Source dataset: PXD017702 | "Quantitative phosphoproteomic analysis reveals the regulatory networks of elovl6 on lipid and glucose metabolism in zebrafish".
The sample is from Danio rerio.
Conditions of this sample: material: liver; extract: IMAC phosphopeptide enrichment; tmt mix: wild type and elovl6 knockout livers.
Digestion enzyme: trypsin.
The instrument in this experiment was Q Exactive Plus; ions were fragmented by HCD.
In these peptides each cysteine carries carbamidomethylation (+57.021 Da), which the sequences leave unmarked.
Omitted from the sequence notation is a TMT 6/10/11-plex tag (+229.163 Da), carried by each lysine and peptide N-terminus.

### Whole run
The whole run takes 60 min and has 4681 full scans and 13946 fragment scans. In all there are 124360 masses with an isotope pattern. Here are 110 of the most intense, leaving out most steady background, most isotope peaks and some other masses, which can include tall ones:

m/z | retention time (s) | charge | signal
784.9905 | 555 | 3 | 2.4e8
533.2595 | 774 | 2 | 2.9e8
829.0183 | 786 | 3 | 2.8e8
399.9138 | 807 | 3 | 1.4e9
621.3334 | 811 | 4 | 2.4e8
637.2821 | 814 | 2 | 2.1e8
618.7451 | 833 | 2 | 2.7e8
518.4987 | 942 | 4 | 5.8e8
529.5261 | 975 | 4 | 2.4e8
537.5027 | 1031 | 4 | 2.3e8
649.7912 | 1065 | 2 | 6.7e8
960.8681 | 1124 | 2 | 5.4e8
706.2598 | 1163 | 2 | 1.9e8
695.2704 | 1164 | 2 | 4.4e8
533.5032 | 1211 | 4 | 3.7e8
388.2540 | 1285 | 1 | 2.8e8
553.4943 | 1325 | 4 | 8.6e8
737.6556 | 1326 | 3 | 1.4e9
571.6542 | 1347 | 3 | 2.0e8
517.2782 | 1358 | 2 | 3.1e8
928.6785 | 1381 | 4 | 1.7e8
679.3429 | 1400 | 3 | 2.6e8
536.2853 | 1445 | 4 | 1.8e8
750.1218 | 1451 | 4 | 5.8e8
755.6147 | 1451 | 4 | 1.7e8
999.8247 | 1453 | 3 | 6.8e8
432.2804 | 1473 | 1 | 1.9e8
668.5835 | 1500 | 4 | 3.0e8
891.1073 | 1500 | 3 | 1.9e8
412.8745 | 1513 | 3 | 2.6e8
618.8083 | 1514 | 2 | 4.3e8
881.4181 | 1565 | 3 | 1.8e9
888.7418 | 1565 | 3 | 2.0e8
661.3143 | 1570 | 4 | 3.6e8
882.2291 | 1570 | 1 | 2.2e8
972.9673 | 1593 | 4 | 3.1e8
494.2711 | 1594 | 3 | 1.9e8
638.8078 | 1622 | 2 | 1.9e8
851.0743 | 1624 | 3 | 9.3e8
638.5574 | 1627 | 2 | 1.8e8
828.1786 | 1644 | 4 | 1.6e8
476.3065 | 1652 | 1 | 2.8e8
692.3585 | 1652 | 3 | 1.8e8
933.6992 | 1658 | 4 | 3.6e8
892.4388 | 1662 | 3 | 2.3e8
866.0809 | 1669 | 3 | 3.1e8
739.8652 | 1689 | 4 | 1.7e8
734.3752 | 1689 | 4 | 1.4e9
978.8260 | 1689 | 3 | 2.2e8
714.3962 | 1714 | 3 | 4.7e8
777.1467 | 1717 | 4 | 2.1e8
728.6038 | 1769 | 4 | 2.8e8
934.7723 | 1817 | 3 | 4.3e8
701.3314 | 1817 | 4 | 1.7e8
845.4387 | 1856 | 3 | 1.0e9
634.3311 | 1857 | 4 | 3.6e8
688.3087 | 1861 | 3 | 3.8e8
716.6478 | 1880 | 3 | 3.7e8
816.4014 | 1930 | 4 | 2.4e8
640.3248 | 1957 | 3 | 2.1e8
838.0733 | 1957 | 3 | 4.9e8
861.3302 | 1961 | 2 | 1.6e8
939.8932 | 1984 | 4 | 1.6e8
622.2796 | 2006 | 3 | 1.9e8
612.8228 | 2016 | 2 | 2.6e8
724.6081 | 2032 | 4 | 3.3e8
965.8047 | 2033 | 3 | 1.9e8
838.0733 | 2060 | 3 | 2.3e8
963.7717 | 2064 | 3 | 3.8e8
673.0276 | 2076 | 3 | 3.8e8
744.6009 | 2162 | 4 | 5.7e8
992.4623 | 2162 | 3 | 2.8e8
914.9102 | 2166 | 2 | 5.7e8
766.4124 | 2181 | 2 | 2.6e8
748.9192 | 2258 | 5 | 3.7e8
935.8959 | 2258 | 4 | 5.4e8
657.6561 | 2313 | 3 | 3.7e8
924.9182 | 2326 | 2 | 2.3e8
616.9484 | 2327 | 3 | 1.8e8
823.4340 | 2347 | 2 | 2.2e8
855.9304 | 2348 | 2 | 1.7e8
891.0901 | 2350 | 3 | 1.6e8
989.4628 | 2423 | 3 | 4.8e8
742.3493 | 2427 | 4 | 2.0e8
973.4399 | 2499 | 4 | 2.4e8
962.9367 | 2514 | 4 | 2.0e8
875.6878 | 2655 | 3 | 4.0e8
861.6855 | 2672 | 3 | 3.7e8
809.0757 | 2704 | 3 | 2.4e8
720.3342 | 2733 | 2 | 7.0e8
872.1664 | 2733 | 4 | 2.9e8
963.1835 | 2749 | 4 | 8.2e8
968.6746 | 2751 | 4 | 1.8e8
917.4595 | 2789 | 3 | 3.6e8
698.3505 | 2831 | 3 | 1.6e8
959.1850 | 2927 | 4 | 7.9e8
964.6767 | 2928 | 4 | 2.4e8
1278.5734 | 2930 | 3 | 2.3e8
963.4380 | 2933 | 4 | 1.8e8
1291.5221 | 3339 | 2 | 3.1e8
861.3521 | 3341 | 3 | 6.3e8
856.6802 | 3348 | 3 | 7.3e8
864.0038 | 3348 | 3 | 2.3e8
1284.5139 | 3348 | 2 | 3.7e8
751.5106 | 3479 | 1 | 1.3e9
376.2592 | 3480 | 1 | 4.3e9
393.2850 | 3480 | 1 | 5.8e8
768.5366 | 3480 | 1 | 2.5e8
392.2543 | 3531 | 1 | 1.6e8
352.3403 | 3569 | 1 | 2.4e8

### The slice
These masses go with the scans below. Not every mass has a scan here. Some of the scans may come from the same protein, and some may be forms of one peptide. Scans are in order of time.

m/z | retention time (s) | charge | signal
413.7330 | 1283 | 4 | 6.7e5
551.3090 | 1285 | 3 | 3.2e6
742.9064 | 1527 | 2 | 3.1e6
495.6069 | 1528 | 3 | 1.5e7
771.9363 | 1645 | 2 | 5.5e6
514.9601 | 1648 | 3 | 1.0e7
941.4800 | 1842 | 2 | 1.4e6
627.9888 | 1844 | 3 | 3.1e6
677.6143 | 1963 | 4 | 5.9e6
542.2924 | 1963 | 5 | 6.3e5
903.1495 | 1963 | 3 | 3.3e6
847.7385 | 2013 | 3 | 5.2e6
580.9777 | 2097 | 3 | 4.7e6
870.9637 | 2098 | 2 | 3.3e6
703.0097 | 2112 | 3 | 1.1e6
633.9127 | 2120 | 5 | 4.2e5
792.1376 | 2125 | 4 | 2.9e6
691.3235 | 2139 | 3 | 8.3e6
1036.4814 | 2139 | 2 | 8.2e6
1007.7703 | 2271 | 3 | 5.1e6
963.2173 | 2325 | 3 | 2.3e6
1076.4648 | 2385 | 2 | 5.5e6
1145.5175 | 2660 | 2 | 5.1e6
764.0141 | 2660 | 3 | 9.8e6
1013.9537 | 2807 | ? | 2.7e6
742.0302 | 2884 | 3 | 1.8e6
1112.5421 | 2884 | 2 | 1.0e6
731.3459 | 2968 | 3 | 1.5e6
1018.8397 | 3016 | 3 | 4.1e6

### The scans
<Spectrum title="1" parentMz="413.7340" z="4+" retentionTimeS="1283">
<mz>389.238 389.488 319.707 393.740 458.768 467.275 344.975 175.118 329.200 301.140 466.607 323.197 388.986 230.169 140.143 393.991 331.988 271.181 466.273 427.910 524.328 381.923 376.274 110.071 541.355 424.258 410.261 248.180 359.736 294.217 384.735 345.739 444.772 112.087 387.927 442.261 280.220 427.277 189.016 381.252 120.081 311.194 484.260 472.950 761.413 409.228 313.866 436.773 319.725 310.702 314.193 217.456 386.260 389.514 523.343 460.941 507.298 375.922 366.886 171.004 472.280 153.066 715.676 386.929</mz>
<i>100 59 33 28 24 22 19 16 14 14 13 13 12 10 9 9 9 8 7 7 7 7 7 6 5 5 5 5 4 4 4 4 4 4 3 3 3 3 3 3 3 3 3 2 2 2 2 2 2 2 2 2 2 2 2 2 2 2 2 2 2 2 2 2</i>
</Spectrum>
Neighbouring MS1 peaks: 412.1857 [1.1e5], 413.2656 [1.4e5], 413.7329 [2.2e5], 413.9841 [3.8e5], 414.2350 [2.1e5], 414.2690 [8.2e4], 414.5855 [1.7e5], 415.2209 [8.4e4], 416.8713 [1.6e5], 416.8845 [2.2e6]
Annotation: 389.24 is precursor-H3PO4++++, 389.49 is precursor-H3PO4++++ isotope, 319.71 is y5++, 458.77 is b4-H3PO4++, 175.12 is y1+, 230.17 is intact tag, 271.18 is y4++, 524.33 is y4-NH3+, 541.36 is y4+, 424.26 is b3++, 359.74 is b2++, 294.22 is b1++, 112.09 is R-NH3 immonium, 427.28 is y3-NH3+, 311.19 is y5-NH3++, 484.26 is y8-H3PO4++, 409.23 is precursor-H2O++++, 314.19 is y2-NH3+, 523.34 is y4-H2O+, 507.30 is b5-H3PO4++
Peptide candidates:
  KMES[Phospho]PPIRR, probability 99%

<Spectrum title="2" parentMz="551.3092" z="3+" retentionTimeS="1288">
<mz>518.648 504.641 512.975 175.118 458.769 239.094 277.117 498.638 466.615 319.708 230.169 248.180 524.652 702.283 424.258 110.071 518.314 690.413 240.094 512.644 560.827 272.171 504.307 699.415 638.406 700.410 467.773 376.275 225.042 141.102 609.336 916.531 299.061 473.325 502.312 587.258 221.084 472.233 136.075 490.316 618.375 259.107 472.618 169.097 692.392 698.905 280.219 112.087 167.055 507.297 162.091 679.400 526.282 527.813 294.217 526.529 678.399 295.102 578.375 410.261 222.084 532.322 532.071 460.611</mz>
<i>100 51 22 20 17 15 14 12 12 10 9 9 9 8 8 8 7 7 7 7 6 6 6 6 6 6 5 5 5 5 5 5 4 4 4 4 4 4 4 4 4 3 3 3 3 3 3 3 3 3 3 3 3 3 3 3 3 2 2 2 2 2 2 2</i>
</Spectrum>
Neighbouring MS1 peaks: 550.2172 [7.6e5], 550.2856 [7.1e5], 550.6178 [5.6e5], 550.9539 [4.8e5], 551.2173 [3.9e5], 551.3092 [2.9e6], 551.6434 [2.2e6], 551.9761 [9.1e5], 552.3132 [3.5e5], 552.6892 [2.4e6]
The same neutral mass as scan 1, at another charge and at about the same time. Recurring here: scan 1's b1++, b3++, y1+ and y5++.
Annotation: 518.65 is precursor-H3PO4+++, 175.12 is y1+, 458.77 is b4-H3PO4++, 319.71 is y5++, 230.17 is intact tag, 424.26 is b3++, 690.41 is b8-H3PO4++, 638.41 is y5+, 916.53 is b4-H3PO4+, 112.09 is R-NH3 immonium, 507.30 is b5-H3PO4++, 294.22 is b1++
Peptide candidates:
  KMES[Phospho]PPIRR, probability 99%

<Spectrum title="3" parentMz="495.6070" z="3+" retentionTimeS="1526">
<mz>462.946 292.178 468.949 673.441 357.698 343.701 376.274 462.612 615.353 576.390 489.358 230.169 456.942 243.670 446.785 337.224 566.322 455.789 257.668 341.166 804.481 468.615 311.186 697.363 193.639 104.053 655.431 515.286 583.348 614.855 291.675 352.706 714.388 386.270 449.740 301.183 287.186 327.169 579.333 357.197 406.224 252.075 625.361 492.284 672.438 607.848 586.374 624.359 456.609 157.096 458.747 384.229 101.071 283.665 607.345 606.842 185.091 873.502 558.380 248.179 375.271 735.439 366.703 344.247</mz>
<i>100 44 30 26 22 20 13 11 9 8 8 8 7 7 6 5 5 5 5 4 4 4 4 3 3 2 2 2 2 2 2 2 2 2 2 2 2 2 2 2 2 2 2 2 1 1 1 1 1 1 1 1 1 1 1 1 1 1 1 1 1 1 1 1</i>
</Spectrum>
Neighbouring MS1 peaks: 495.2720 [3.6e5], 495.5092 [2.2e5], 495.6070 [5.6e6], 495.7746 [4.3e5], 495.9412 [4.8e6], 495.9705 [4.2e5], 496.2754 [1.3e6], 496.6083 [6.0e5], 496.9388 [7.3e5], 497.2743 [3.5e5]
Annotation: 462.95 is precursor-H3PO4+++, 292.18 is b3-H3PO4++, 673.44 is y4+, 357.70 is b4-H3PO4++, 376.27 is y1+, 576.39 is y3+, 489.36 is y2+, 230.17 is intact tag, 337.22 is y4++, 257.67 is b2++, 341.17 is b3++, 804.48 is y5+, 193.64 is b1++, 104.05 is M immonium, 655.43 is y4-H2O+, 583.35 is b3-H3PO4+, 714.39 is b4-H3PO4+, 386.27 is b1+, 449.74 is b6-H3PO4++, 406.22 is b5-H3PO4++, 157.10 is int PS-CO, 101.07 is Q immonium, 185.09 is int PS, 873.50 is y6-H3PO4+, 558.38 is y3-H2O+
Peptide candidates:
  RQS[Phospho]MPSIK, probability 99%

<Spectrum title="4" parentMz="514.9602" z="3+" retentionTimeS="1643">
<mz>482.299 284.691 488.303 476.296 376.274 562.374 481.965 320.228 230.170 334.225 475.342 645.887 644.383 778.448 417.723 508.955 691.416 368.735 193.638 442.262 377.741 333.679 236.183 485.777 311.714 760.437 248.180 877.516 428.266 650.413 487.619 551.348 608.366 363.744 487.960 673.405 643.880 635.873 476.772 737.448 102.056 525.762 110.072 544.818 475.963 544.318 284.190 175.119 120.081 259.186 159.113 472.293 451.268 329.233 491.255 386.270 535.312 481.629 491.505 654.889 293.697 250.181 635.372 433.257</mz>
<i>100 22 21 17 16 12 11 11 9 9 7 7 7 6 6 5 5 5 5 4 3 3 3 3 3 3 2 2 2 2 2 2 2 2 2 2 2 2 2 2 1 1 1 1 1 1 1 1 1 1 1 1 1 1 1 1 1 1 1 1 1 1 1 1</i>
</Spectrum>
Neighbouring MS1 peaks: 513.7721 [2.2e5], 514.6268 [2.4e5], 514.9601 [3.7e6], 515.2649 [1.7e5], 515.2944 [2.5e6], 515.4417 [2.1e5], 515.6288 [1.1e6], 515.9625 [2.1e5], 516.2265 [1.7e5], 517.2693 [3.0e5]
Annotation: 482.30 is precursor-H3PO4+++, 284.69 is b3-H3PO4++, 376.27 is y1+, 562.37 is y3+, 230.17 is intact tag, 334.23 is b4-H3PO4++, 475.34 is y2+, 778.45 is y5+, 417.72 is b5-H2O++, 508.96 is precursor-H2O+++, 691.42 is y4+, 193.64 is b1++, 442.26 is b6-H3PO4++, 377.74 is b5-H3PO4++, 333.68 is b3++, 485.78 is b7-H3PO4++, 760.44 is y5-H2O+, 877.52 is y6+, 673.41 is y4-H2O+, 102.06 is E immonium, 525.76 is b7-H2O++, 491.26 is b6++, 386.27 is b1+, 535.31 is b8-H3PO4++, 250.18 is b2++
Peptide candidates:
  RLS[Phospho]VSESVK, probability 99%

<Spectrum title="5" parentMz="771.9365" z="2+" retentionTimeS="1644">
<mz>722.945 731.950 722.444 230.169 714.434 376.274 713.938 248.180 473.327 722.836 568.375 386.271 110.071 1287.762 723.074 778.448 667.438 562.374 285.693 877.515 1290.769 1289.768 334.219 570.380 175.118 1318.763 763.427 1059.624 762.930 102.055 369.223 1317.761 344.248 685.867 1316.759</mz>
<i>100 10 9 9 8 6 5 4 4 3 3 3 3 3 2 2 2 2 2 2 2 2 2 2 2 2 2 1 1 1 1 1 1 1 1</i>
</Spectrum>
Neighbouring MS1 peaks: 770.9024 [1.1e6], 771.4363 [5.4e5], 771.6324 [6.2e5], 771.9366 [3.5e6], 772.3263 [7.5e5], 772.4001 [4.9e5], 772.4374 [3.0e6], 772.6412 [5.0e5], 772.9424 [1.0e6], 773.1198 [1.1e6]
Same neutral mass as scan 4, at another charge and at about the same time. Shared peaks include that scan's b1+, y1+, y3+, y5+ and y6+.
Annotation: 722.95 is precursor-H3PO4++, 230.17 is intact tag, 376.27 is y1+, 568.38 is b3-H3PO4+, 386.27 is b1+, 778.45 is y5+, 667.44 is b4-H3PO4+, 562.37 is y3+, 877.52 is y6+, 763.43 is precursor-NH3++, 1059.62 is y8-H3PO4+, 762.93 is precursor-H2O++, 102.06 is E immonium
Peptide candidates:
  RLS[Phospho]VSESVK, probability 99%

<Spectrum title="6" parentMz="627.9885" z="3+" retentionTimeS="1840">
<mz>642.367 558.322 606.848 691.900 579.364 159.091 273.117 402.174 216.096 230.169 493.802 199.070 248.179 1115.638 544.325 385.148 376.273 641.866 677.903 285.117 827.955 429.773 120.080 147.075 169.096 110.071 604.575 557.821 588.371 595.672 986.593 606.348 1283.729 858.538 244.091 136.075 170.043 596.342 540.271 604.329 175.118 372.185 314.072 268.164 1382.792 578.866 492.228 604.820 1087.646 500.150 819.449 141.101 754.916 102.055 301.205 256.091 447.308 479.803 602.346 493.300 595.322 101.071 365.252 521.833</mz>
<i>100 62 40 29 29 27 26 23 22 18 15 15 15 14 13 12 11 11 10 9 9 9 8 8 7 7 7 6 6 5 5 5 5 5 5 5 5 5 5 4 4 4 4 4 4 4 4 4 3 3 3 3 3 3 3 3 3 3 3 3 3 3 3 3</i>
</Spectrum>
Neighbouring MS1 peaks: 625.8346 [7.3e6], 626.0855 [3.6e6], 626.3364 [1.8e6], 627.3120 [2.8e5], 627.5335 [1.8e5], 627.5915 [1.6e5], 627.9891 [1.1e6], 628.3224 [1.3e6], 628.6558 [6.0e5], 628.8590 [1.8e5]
Annotation: 642.37 is b8++, 558.32 is b6++, 606.85 is b7++, 691.90 is b9++, 159.09 is W immonium, 402.17 is y3-H3PO4+, 216.10 is y2-H3PO4+, 230.17 is intact tag, 493.80 is b5++, 1115.64 is b6+, 429.77 is b4++, 147.08 is y1+, 169.10 is int PA, 986.59 is b5+, 1283.73 is b8+, 858.54 is b4+, 314.07 is y2+, 268.16 is int PAV, 1382.79 is b9+, 1087.65 is a6+, 500.15 is y3+, 819.45 is b11-H3PO4++, 141.10 is int PA-CO, 102.06 is E immonium, 595.32 is precursor-H3PO4+++, 101.07 is Q immonium, 365.25 is b3++
Peptide candidates:
  KAAEQEPAVWS[Phospho]Q, probability 99%

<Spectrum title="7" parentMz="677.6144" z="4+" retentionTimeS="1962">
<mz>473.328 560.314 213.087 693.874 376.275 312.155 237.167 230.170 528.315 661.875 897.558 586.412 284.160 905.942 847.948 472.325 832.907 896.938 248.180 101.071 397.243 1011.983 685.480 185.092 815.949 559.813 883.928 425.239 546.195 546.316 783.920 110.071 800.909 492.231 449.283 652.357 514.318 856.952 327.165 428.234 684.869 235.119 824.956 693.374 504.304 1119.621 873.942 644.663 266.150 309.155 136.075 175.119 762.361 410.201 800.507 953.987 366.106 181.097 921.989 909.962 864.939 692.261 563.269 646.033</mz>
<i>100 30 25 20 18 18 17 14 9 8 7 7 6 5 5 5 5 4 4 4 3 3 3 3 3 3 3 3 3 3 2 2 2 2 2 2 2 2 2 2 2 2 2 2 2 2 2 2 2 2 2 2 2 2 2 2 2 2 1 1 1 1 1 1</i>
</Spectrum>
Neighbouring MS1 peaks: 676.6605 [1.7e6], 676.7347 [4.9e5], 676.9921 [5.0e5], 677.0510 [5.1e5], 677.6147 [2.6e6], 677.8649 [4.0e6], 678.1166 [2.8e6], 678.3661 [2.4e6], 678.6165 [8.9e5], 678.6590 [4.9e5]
Annotation: 473.33 is y2+, 560.31 is b6++, 213.09 is int PD, 693.87 is b9-H3PO4++, 376.28 is y1+, 312.16 is int PDV, 237.17 is y2++, 230.17 is intact tag, 897.56 is y6+, 586.41 is y3+, 905.94 is b12++, 832.91 is b11-H2O++, 896.94 is b12-H2O++, 101.07 is Q immonium, 1011.98 is b14++, 685.48 is y4+, 185.09 is int PS, 425.24 is int PDVI, 492.23 is b2+, 449.28 is y6++, 652.36 is b8++, 856.95 is b12-H3PO4++, 327.17 is int PTQ, 428.23 is b2-CH4SO+, 504.30 is y7-H2O++, 1119.62 is b6+, 309.16 is int PTQ-H2O, 762.36 is b5+, 800.51 is y5+, 366.11 is int PST[Phospho], 692.26 is int PST[Phospho]PTQ, 563.27 is b3+
Peptide candidates:
  M[Oxidation]DAAQKPST[Phospho]PTQPDVIPK, probability 90%
  M[Oxidation]DAAQKPS[Phospho]TPTQPDVIPK, probability 10%

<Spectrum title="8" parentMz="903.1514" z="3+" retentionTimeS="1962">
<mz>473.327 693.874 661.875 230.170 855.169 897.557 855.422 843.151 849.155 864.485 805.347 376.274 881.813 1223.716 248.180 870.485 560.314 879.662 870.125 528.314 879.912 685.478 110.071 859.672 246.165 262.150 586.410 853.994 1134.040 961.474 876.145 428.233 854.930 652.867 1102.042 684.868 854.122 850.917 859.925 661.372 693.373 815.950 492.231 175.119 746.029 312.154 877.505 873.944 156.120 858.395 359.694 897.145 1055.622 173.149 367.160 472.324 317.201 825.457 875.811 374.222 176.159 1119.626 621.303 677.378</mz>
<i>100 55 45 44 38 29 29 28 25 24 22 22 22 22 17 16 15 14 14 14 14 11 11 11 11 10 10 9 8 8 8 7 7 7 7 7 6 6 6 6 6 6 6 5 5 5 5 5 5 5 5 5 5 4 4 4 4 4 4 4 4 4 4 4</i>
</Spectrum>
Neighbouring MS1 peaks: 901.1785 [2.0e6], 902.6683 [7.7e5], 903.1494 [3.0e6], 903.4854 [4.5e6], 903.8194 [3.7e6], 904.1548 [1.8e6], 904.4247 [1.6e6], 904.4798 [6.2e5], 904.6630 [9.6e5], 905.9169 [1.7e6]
The same neutral mass as scan 7, in a different charge state and at about the same time. Shared peaks include scan 7's b2+, b6+, b6++, y1+, y2+, y3+, y4+ and y6+.
Annotation: 473.33 is y2+, 693.87 is b9-H3PO4++, 230.17 is intact tag, 897.56 is y6+, 376.27 is y1+, 881.81 is precursor-CH4SO+++, 1223.72 is y9+, 870.49 is precursor-H3PO4+++, 560.31 is b6++, 685.48 is y4+, 586.41 is y3+, 428.23 is b2-CH4SO+, 492.23 is b2+, 312.15 is int PDV, 897.15 is precursor-H2O+++, 1055.62 is b6-CH4SO+, 1119.63 is b6+
Peptide candidates:
  M[Oxidation]DAAQKPST[Phospho]PTQPDVIPK, probability 60%
  M[Oxidation]DAAQKPS[Phospho]TPTQPDVIPK, probability 30%

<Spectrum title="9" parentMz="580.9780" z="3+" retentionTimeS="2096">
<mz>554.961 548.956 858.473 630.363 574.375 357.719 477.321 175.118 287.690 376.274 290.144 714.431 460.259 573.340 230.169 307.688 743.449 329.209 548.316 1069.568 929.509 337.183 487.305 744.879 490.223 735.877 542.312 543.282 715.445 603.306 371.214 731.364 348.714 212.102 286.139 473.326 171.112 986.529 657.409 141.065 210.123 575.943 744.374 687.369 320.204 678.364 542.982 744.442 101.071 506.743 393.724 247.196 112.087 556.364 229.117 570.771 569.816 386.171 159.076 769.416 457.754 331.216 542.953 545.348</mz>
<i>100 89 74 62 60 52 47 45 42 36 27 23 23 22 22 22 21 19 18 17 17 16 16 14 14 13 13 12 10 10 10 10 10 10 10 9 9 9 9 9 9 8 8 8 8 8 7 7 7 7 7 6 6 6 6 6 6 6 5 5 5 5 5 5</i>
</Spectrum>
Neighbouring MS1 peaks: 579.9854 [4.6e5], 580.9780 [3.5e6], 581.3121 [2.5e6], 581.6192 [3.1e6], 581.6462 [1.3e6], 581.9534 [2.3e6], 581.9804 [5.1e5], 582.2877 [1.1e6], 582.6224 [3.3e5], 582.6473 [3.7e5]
Annotation: 858.47 is b6+, 630.36 is b4+, 574.38 is y3+, 357.72 is y5-H3PO4++, 477.32 is y2+, 287.69 is y3++, 376.27 is y1+, 714.43 is y5-H3PO4+, 460.26 is b2+, 573.34 is b3+, 230.17 is intact tag, 743.45 is b5+, 329.21 is y4-H3PO4++, 548.32 is precursor-H3PO4+++, 1069.57 is b9-H3PO4+, 929.51 is b7+, 286.14 is int GLD, 171.11 is int LG, 986.53 is b8+, 657.41 is y4-H3PO4+, 556.36 is y3-H2O+, 229.12 is int LD, 331.22 is b1+, 545.35 is a3+
Peptide candidates:
  TELGLDAGT[Phospho]PTK, probability 99%

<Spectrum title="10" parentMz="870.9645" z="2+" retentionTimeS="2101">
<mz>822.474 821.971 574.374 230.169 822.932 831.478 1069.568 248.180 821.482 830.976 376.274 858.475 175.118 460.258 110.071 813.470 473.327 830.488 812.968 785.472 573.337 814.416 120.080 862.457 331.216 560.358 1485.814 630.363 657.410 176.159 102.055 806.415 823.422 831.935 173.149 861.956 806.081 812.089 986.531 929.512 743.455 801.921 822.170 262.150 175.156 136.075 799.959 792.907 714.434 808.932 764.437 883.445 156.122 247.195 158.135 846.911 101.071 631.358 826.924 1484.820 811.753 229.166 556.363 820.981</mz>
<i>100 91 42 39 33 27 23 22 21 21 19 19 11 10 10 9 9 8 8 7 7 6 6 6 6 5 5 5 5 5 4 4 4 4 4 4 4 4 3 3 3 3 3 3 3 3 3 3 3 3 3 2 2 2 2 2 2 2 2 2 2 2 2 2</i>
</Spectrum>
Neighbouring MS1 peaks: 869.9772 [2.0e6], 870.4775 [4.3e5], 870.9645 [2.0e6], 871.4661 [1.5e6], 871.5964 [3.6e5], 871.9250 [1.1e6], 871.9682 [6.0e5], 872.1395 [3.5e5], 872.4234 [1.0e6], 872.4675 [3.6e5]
The same neutral mass as scan 9, in a different charge state and at about the same time. The peaks in common include that scan's b2+, b3+, b4+, b6+, b7+, b8+, y1+ and y3+.
Annotation: 822.47 is precursor-H3PO4++ isotope, 821.97 is precursor-H3PO4++, 574.37 is y3+, 230.17 is intact tag, 1069.57 is b9-H3PO4+, 376.27 is y1+, 858.48 is b6+, 460.26 is b2+, 785.47 is y6-H3PO4+, 573.34 is b3+, 862.46 is precursor-H2O++ isotope, 331.22 is b1+, 630.36 is b4+, 657.41 is y4-H3PO4+, 102.06 is E immonium, 861.96 is precursor-H2O++, 986.53 is b8+, 929.51 is b7+, 714.43 is y5-H3PO4+, 883.45 is y6+, 556.36 is y3-H2O+
Peptide candidates:
  TELGLDAGT[Phospho]PTK, probability 99%

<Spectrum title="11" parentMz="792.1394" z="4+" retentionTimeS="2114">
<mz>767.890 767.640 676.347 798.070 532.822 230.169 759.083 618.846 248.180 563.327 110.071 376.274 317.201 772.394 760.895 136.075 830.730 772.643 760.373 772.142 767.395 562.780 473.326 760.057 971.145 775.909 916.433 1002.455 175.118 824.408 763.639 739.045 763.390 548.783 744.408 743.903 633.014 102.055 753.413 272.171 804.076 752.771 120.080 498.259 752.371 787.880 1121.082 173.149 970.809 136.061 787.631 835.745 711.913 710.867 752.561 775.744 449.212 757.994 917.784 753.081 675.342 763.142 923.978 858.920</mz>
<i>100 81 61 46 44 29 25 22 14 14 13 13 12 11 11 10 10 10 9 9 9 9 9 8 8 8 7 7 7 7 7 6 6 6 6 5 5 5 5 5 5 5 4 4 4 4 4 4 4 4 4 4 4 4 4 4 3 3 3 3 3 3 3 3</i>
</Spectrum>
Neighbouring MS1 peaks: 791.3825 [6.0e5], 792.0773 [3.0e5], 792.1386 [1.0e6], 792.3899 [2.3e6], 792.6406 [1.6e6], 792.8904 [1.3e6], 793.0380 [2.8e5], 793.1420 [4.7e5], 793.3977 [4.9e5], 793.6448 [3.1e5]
Annotation: 767.89 is precursor-H3PO4++++ isotope, 767.64 is precursor-H3PO4++++, 676.35 is b4+, 532.82 is y8++, 230.17 is intact tag, 618.85 is y10++, 563.33 is y5+, 317.20 is b1+, 136.08 is Y immonium, 830.73 is y20+++, 562.78 is b7++, 916.43 is b14-H3PO4++, 1002.46 is b16-H3PO4++, 175.12 is y1+, 824.41 is b12++, 102.06 is E immonium, 272.17 is y2+, 120.08 is F immonium, 498.26 is b6++, 787.88 is precursor-NH3++++, 787.63 is precursor-H2O++++, 710.87 is y12-H3PO4++, 449.21 is int YRE, 923.98 is y16-H3PO4++, 858.92 is b13-H3PO4++
Peptide candidates:
  SPFDYREPPTLDS[Phospho]DGDGSKPPPPR, probability 98%

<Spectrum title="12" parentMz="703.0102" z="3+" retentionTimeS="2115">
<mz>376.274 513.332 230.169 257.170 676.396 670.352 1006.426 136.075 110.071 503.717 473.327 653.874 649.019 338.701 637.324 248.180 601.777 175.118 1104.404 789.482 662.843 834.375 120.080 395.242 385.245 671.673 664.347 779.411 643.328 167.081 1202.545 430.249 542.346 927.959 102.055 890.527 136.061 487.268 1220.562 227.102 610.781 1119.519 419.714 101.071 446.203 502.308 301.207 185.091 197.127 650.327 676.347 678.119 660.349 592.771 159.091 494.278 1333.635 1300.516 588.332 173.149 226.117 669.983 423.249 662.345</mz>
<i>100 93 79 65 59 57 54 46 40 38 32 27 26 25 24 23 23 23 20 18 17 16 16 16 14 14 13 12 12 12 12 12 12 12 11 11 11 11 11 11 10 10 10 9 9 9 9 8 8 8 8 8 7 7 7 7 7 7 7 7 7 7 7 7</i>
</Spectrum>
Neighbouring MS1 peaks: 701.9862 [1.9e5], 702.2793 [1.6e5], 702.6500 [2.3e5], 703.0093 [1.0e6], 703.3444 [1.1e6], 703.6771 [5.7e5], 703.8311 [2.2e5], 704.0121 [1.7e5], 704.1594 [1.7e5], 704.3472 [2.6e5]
Annotation: 376.27 is y1+, 513.33 is y2+, 230.17 is intact tag, 257.17 is y2++, 676.40 is y3+, 670.35 is precursor-H3PO4+++, 1006.43 is b8-H3PO4+, 136.08 is Y immonium, 110.07 is H immonium, 338.70 is y3++, 1104.40 is b8+, 789.48 is y4+, 834.38 is b6-H3PO4+, 395.24 is y4++, 430.25 is b2+, 102.06 is E immonium, 890.53 is y5+, 487.27 is b3+, 1220.56 is b10-H3PO4+, 1119.52 is b9-H3PO4+, 502.31 is y6++, 301.21 is b1+, 650.33 is b4+, 1333.64 is b11-H3PO4+, 1300.52 is b10-H2O+, 588.33 is y8++
Peptide candidates:
  AEGYS[Phospho]DGDLTLYHK, probability 99%

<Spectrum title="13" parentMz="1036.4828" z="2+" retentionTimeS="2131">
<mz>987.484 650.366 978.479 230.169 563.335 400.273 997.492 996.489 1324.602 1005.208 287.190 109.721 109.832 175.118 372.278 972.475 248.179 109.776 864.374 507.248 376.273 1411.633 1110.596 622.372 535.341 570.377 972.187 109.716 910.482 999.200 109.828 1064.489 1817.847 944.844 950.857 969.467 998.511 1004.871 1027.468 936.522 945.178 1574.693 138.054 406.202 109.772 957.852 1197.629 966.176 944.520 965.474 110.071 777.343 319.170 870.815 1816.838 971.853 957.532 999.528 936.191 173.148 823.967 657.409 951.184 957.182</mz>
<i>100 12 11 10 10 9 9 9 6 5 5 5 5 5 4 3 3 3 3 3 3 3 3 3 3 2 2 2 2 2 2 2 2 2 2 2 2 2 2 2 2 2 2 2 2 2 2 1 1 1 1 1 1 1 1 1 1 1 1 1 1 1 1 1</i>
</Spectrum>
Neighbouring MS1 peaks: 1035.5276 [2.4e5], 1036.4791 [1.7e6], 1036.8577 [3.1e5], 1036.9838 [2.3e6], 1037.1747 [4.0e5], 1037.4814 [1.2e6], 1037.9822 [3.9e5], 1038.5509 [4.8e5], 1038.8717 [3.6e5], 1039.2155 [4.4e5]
Annotation: 987.48 is precursor-H3PO4++, 650.37 is b4+, 230.17 is intact tag, 563.34 is b3+, 400.27 is b2+, 1324.60 is y14-H3PO4+, 287.19 is b1+, 175.12 is y1+, 372.28 is a2+, 864.37 is y10-H3PO4+, 507.25 is y5+, 1411.63 is y15-H3PO4+, 1110.60 is b8+, 622.37 is a4+, 535.34 is a3+, 910.48 is b6+, 1064.49 is y12-H3PO4+, 1027.47 is precursor-H2O++, 1574.69 is y16-H3PO4+, 406.20 is y4+, 1197.63 is b9+, 777.34 is y9-H3PO4+, 319.17 is y3+
Peptide candidates:
  GLYSPYSISGS[Phospho]GSTSGSR, probability 50%
  GLYSPYSISGSGS[Phospho]TSGSR, probability 45%

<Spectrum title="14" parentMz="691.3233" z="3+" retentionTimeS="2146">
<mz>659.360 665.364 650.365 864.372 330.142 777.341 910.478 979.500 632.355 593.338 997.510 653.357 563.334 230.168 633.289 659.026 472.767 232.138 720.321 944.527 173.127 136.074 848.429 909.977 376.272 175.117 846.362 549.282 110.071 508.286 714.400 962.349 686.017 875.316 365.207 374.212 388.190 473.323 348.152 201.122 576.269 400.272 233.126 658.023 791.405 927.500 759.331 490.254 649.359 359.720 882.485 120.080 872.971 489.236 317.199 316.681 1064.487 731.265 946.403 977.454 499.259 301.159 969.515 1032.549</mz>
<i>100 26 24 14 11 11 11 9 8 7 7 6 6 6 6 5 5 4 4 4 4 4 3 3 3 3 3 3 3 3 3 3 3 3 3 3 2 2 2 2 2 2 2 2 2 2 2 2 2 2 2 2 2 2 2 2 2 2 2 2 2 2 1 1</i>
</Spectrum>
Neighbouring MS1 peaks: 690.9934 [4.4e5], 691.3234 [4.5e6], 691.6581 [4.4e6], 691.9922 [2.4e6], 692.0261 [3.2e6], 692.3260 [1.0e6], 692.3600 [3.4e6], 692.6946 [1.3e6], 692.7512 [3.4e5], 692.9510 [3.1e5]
Annotation: 650.37 is b4+, 864.37 is y10-H3PO4+, 330.14 is int YSP-H2O, 777.34 is y9-H3PO4+, 910.48 is b6+, 979.50 is b7-H2O+, 632.36 is b4-H2O+, 997.51 is b7+, 563.33 is b3+, 230.17 is intact tag, 633.29 is y7-H3PO4+, 720.32 is y8-H3PO4+, 136.07 is Y immonium, 175.12 is y1+, 962.35 is y10+, 875.32 is y9+, 388.19 is y4-H3PO4+, 348.15 is int YSP, 576.27 is y6-H3PO4+, 400.27 is b2+, 882.49 is a6+, 489.24 is y5-H3PO4+, 1064.49 is y12-H3PO4+, 731.27 is y7+, 977.45 is y11-H3PO4+, 301.16 is y3-H3PO4+, 969.52 is a7+
Peptide candidates:
  GLYSPYSISGSGSTSGS[Phospho]R, probability 70%
  GLYSPYSISGSGSTS[Phospho]GSR, probability 25%

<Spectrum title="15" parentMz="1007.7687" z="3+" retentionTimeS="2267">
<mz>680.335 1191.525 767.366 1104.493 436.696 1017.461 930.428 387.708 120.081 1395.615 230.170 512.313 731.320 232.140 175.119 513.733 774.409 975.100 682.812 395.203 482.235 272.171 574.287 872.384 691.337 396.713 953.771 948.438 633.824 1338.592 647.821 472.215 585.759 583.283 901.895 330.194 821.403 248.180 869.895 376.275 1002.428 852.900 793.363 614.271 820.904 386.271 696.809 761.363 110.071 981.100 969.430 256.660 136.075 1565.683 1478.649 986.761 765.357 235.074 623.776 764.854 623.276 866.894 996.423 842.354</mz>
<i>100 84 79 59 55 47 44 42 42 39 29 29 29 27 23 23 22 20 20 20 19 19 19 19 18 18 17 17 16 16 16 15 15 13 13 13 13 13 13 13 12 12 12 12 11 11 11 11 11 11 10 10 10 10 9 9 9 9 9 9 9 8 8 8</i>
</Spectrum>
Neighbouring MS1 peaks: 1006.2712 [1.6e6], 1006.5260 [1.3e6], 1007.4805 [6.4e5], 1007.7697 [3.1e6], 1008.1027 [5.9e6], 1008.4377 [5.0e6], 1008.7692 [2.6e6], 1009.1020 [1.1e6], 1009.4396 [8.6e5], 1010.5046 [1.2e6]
Annotation: 680.34 is y6+, 1191.53 is y11+, 767.37 is y7+, 1104.49 is y10+, 436.70 is b5++, 1017.46 is y9+, 930.43 is y8+, 387.71 is b5-H3PO4++, 120.08 is F immonium, 1395.62 is y13+, 230.17 is intact tag, 512.31 is b3-H3PO4+, 731.32 is b12-H2O++, 232.14 is y2+, 175.12 is y1+, 513.73 is b7-H2O++, 774.41 is b5-H3PO4+, 975.10 is precursor-H3PO4+++, 395.20 is y3+, 482.24 is y4+, 574.29 is b10-H3PO4++, 872.38 is b5+, 691.34 is b12-H3PO4++, 1338.59 is y12+, 647.82 is b11-H3PO4++, 472.22 is b6++, 585.76 is b9-H2O++, 583.28 is y5+, 330.19 is b4-H3PO4++, 793.36 is b14-H3PO4++, 614.27 is b10-H2O++, 386.27 is b1+, 696.81 is b11++, 256.66 is b3-H3PO4++, 136.08 is Y immonium, 1565.68 is y15-CH4SO+, 1478.65 is y14-CH4SO+, 765.36 is b13-H3PO4++ isotope, 235.07 is int SM[Oxidation], 623.78 is b10++ isotope, 764.85 is b13-H3PO4++, 623.28 is b10++, 866.89 is b15-H3PO4++, 842.35 is b14++
Peptide candidates:
  RGS[Phospho]FDATGSGFSM[Oxidation]GFSSSYSPTSYGR, probability 99%

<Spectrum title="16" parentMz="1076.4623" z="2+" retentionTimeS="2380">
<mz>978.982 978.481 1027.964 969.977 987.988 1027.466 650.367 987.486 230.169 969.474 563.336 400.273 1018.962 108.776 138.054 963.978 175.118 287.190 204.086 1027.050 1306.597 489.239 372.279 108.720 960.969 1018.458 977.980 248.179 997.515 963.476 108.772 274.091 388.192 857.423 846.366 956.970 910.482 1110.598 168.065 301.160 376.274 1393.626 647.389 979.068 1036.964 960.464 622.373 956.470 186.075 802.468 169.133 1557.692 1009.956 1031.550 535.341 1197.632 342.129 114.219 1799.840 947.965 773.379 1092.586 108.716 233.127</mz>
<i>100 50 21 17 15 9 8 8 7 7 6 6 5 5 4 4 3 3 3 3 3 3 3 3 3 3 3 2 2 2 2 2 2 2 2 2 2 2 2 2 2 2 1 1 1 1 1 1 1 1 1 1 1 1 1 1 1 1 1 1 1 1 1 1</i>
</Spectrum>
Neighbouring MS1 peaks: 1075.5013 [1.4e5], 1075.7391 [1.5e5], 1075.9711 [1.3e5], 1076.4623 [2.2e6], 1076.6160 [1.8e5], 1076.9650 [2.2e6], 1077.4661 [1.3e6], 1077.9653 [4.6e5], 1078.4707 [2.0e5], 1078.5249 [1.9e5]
Annotation: 1027.96 is precursor-H3PO4++ isotope, 1027.47 is precursor-H3PO4++, 650.37 is b4+, 230.17 is intact tag, 563.34 is b3+, 400.27 is b2+, 175.12 is y1+, 287.19 is b1+, 489.24 is y5-H3PO4+, 372.28 is a2+, 997.52 is b7+, 388.19 is y4-H3PO4+, 910.48 is b6+, 1110.60 is b8+, 301.16 is y3-H3PO4+, 622.37 is a4+, 535.34 is a3+, 1197.63 is b9+, 1092.59 is b8-H2O+
Peptide candidates:
  GLYSPYSISGS[Phospho]GSTSGS[Phospho]R, probability 35%
  GLYSPYSISGSGS[Phospho]TSGS[Phospho]R, probability 30%
  GLYSPYSISGS[Phospho]GSTS[Phospho]GSR, probability 10%
  GLYSPYSISGSGS[Phospho]TS[Phospho]GSR, probability 10%

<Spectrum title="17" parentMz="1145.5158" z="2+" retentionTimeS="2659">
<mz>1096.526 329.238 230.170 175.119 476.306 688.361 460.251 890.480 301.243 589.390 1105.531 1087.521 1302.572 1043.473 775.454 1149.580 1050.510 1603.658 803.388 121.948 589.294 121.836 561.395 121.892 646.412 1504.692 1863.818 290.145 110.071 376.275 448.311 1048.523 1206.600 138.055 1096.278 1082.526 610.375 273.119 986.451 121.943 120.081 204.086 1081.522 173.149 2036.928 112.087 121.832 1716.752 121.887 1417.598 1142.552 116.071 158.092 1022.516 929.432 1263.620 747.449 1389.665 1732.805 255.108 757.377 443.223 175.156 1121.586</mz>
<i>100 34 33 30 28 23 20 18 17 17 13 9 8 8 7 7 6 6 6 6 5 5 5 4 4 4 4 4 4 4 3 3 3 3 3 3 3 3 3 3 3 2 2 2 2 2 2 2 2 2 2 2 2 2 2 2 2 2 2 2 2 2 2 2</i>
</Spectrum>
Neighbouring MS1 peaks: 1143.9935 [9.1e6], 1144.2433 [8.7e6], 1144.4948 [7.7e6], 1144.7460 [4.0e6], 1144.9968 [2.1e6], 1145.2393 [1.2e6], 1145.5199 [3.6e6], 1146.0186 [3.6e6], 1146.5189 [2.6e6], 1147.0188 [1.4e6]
Annotation: 1096.53 is precursor-H3PO4++, 329.24 is b1+, 230.17 is intact tag, 175.12 is y1+, 476.31 is b2+, 688.36 is y6+, 460.25 is y4+, 890.48 is b6+, 301.24 is a1+, 589.39 is b3+, 1302.57 is y13-H3PO4+, 1043.47 is y11-H3PO4+, 775.45 is b5+, 1149.58 is b8+, 1050.51 is b7+, 1603.66 is y16-H3PO4+, 803.39 is y7+, 589.29 is y5+, 561.40 is a3+, 646.41 is b4+, 1504.69 is b13-H3PO4+, 1863.82 is y18-H3PO4+, 290.15 is y2+, 448.31 is a2+, 1206.60 is b9+, 273.12 is y2-NH3+, 986.45 is y10-H3PO4+, 120.08 is F immonium, 112.09 is R-NH3 immonium, 1716.75 is y17-H3PO4+, 1417.60 is y14-H3PO4+, 1142.55 is y12-H3PO4+, 158.09 is y1-NH3+, 1022.52 is a7+, 929.43 is y9-H3PO4+, 1263.62 is b10+, 1389.67 is b12-H3PO4+, 1732.81 is b15-H3PO4+, 443.22 is y4-NH3+, 1121.59 is a8+
Peptide candidates:
  VFIGEDCVGGGS[Phospho]DVEGLDR, probability 99%

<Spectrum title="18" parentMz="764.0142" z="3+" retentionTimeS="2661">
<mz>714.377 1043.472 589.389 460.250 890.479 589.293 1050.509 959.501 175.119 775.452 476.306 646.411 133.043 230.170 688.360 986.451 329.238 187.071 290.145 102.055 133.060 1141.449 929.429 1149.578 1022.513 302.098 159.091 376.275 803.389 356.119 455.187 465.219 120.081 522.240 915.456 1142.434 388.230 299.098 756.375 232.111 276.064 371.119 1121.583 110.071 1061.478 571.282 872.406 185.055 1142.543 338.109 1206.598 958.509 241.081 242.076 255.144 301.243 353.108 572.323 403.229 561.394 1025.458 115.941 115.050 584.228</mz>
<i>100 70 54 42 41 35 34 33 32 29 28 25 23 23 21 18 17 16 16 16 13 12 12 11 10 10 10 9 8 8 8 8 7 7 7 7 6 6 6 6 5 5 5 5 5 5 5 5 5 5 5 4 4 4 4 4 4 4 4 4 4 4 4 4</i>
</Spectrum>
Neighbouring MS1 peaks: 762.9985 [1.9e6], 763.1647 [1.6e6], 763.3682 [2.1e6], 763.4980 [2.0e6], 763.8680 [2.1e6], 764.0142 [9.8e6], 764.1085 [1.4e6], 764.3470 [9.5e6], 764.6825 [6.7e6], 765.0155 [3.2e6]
Same neutral mass as scan 17, at another charge and at about the same time. The peaks in common include that scan's b8+, b9+, y1+, y2+, y4+, y5+, y6+ and y7+.
Annotation: 1043.47 is y11-H3PO4+, 589.39 is b3+, 460.25 is y4+, 890.48 is b6+, 589.29 is y5+, 1050.51 is b7+, 175.12 is y1+, 775.45 is b5+, 476.31 is b2+, 646.41 is b4+, 133.04 is C(cam) immonium, 230.17 is intact tag, 688.36 is y6+, 986.45 is y10-H3PO4+, 329.24 is b1+, 187.07 is int GE, 290.15 is y2+, 102.06 is E immonium, 1141.45 is y11+, 929.43 is y9-H3PO4+, 1149.58 is b8+, 1022.51 is a7+, 302.10 is int GED, 803.39 is y7+, 465.22 is y9-H3PO4++, 120.08 is F immonium, 522.24 is y11-H3PO4++, 276.06 is int DC, 1121.58 is a8+, 571.28 is y5-H2O+, 872.41 is y8-H3PO4+, 1142.54 is y12-H3PO4+, 1206.60 is b9+, 301.24 is a1+, 403.23 is y3+, 561.39 is a3+, 115.05 is int GG
Peptide candidates:
  VFIGEDCVGGGS[Phospho]DVEGLDR, probability 99%

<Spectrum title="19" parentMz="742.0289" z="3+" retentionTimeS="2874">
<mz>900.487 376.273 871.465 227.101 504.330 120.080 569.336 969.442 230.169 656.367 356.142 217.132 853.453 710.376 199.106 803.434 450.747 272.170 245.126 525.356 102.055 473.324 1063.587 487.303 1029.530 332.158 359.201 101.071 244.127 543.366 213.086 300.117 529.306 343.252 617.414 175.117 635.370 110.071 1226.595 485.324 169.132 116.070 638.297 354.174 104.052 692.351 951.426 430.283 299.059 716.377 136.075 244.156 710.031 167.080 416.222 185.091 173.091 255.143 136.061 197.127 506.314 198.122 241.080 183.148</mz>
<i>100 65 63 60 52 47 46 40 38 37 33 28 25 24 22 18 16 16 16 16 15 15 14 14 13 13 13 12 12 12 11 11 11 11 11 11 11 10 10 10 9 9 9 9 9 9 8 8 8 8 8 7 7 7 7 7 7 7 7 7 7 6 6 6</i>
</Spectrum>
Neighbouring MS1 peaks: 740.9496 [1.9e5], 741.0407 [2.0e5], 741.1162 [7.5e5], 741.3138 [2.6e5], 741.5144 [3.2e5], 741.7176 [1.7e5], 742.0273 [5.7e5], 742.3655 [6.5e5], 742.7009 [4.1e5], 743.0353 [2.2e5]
Annotation: 900.49 is y8+, 871.47 is b7-H3PO4+, 227.10 is int PE, 120.08 is F immonium, 569.34 is y5+, 969.44 is b7+, 230.17 is intact tag, 656.37 is y6+, 356.14 is int PEE, 217.13 is int PF-CO, 199.11 is int PE-CO, 803.43 is y7+, 450.75 is y8++, 272.17 is y2+, 245.13 is int PF, 525.36 is b3-H2O+, 102.06 is E immonium, 1029.53 is y9+, 332.16 is int PFS, 359.20 is y3+, 543.37 is b3+, 213.09 is int DP, 343.25 is b1+, 175.12 is y1+, 1226.60 is b10-H3PO4+, 692.35 is b4-H2O+, 951.43 is b7-H2O+, 430.28 is b2+, 167.08 is int SP-H2O, 185.09 is int SP, 255.14 is y2-NH3+
Peptide candidates:
  LSIS[Phospho]SGDPEEPFSPLSPR, probability 80%
  LSISS[Phospho]GDPEEPFSPLSPR, probability 15%

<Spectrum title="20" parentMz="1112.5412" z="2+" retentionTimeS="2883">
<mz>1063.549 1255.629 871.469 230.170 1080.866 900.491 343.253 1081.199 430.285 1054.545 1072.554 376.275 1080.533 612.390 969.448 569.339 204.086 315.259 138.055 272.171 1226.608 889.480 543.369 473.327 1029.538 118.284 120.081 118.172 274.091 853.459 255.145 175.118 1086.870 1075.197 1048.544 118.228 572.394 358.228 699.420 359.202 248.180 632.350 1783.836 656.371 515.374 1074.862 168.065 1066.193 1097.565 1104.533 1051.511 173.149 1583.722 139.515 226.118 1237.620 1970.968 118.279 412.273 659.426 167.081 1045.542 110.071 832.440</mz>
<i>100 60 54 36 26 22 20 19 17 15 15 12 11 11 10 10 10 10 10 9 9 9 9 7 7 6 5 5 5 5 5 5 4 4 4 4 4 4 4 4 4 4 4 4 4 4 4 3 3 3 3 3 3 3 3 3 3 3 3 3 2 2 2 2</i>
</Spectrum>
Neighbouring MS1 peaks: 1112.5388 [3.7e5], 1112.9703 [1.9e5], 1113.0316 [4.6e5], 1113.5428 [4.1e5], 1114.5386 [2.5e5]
Annotation: 1063.55 is precursor-H3PO4++, 1255.63 is y11+, 871.47 is b7-H3PO4+, 230.17 is intact tag, 900.49 is y8+, 343.25 is b1+, 430.29 is b2+, 612.39 is b4-H3PO4+, 969.45 is b7+, 569.34 is y5+, 315.26 is a1+, 272.17 is y2+, 1226.61 is b10-H3PO4+, 543.37 is b3+, 1029.54 is y9+, 120.08 is F immonium, 255.15 is y2-NH3+, 175.12 is y1+, 699.42 is b5-H3PO4+, 359.20 is y3+, 1783.84 is y17-H3PO4+, 656.37 is y6+, 515.37 is a3+, 1097.57 is b9-H3PO4+, 1583.72 is y15-H3PO4+, 1237.62 is y11-H2O+, 412.27 is b2-H2O+
Peptide candidates:
  LSIS[Phospho]SGDPEEPFSPLSPR, probability 60%
  LSISS[Phospho]GDPEEPFSPLSPR, probability 40%

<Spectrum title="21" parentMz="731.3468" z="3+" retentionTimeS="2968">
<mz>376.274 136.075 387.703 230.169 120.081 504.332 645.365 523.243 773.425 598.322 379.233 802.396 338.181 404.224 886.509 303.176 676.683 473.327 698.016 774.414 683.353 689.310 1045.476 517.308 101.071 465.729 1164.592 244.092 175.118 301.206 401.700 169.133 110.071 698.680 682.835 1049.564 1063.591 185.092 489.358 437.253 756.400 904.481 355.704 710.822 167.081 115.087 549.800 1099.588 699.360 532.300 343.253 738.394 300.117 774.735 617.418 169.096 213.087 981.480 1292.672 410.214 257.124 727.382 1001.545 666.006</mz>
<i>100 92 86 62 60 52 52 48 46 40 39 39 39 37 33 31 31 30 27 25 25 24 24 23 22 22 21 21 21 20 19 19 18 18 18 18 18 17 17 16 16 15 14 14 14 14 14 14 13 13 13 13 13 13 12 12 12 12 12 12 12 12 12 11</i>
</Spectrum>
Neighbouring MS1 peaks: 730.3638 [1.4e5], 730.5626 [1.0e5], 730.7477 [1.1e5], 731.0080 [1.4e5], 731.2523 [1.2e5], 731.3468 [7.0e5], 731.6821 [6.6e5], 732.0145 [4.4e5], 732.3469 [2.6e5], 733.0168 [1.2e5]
Annotation: 136.08 is Y immonium, 230.17 is intact tag, 645.37 is y6+, 773.43 is y7+, 802.40 is b6-H3PO4+, 404.22 is y4+, 886.51 is y8+, 303.18 is y3+, 689.31 is b5-H3PO4+, 1045.48 is b8-H3PO4+, 517.31 is y5+, 101.07 is Q immonium, 1164.59 is y10+, 175.12 is y1+, 301.21 is b1+, 698.68 is precursor-H3PO4+++, 1049.56 is y9+, 756.40 is y7-NH3+
Peptide candidates:
  ADM[Oxidation]GS[Phospho]IQDYLQQITGAR, probability 99%

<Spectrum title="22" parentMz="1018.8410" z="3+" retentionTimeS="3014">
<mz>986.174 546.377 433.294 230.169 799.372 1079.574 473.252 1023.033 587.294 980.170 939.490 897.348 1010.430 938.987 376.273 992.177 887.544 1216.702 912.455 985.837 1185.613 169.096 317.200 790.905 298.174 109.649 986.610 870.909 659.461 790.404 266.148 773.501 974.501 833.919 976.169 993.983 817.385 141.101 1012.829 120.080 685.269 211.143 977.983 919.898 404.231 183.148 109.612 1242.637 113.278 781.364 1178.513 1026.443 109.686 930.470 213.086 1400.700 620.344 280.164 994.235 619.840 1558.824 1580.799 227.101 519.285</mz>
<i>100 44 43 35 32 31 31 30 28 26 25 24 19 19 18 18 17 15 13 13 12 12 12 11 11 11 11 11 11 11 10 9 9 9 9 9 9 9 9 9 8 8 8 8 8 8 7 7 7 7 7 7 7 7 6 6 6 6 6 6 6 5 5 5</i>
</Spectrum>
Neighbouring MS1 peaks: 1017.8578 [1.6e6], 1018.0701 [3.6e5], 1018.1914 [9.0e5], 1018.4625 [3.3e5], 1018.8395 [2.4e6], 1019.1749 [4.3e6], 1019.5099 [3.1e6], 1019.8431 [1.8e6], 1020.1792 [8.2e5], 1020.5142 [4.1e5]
Annotation: none made
Peptide candidates: unassigned

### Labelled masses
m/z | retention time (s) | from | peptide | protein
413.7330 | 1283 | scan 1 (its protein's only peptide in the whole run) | KMES[Phospho]PPIRR | srgap1a (rests on one peptide)
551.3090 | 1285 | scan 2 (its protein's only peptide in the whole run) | KMES[Phospho]PPIRR | srgap1a (rests on one peptide)
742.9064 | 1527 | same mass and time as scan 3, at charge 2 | RQS[Phospho]MPSIK | map7d1a
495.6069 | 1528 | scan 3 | RQS[Phospho]MPSIK | map7d1a
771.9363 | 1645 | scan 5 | RLS[Phospho]VSESVK | pleca
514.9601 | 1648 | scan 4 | RLS[Phospho]VSESVK | pleca
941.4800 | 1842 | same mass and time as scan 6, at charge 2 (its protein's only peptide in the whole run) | KAAEQEPAVWS[Phospho]Q | hnrnpaba (rests on one peptide)
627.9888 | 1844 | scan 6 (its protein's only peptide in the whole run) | KAAEQEPAVWS[Phospho]Q | hnrnpaba (rests on one peptide)
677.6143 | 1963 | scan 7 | M[Oxidation]DAAQKPST[Phospho]PTQPDVIPK (site uncertain) | map7d1a
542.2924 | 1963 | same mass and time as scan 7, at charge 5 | M[Oxidation]DAAQKPST[Phospho]PTQPDVIPK (site uncertain) | map7d1a
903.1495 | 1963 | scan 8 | M[Oxidation]DAAQKPST[Phospho]PTQPDVIPK (site uncertain) | map7d1a
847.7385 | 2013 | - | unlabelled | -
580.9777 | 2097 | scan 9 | TELGLDAGT[Phospho]PTK | map7d1a
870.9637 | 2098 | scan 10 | TELGLDAGT[Phospho]PTK | map7d1a
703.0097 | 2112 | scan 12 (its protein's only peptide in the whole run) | AEGYS[Phospho]DGDLTLYHK | ftsj3 (rests on one peptide)
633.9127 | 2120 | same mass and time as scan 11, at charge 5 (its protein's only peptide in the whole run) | SPFDYREPPTLDS[Phospho]DGDGSKPPPPR | Uncharacterized protein (A0AC58G2E8) (rests on one peptide)
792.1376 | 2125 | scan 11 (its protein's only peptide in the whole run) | SPFDYREPPTLDS[Phospho]DGDGSKPPPPR | Uncharacterized protein (A0AC58G2E8) (rests on one peptide)
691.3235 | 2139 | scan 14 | GLYSPYSISGSGSTSGS[Phospho]R (site uncertain) | pleca
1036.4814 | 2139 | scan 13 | GLYSPYSISGS[Phospho]GSTSGSR (site uncertain) | pleca
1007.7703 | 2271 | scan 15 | RGS[Phospho]FDATGSGFSM[Oxidation]GFSSSYSPTSYGR | pleca
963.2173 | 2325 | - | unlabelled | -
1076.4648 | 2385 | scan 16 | GLYSPYSISGS[Phospho]GSTSGS[Phospho]R (site uncertain) | pleca
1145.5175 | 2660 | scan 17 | VFIGEDCVGGGS[Phospho]DVEGLDR | glrx
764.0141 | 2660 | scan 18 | VFIGEDCVGGGS[Phospho]DVEGLDR | glrx
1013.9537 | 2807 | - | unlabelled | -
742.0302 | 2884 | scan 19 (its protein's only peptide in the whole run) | LSIS[Phospho]SGDPEEPFSPLSPR (site uncertain) | lsp1b (rests on one peptide)
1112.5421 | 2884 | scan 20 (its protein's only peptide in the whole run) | LSIS[Phospho]SGDPEEPFSPLSPR (site uncertain) | lsp1b (rests on one peptide)
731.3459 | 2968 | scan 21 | ADM[Oxidation]GS[Phospho]IQDYLQQITGAR | glrx
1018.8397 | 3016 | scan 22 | unlabelled | -

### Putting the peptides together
- Scans 3, 7, 8, 9 and 10: 3 peptides of MAP7 domain-containing protein 1a isoform X1 (map7d1a, A0AB32T9H0). These scans cover residues 44-73 and 358-365 of its 785 residues.
- Scans 4, 5, 13, 14, 15 and 16: 3 peptides of Plectin (pleca, A0A8M9P1W1). These scans cover residues 2956-2964, 4676-4693 and 4706-4731 of its 4778 residues.
- Scans 17, 18 and 21: 2 peptides of Glrx protein (glrx, Q5XJ42). These scans cover residues 51-67 and 72-90 of its 105 residues.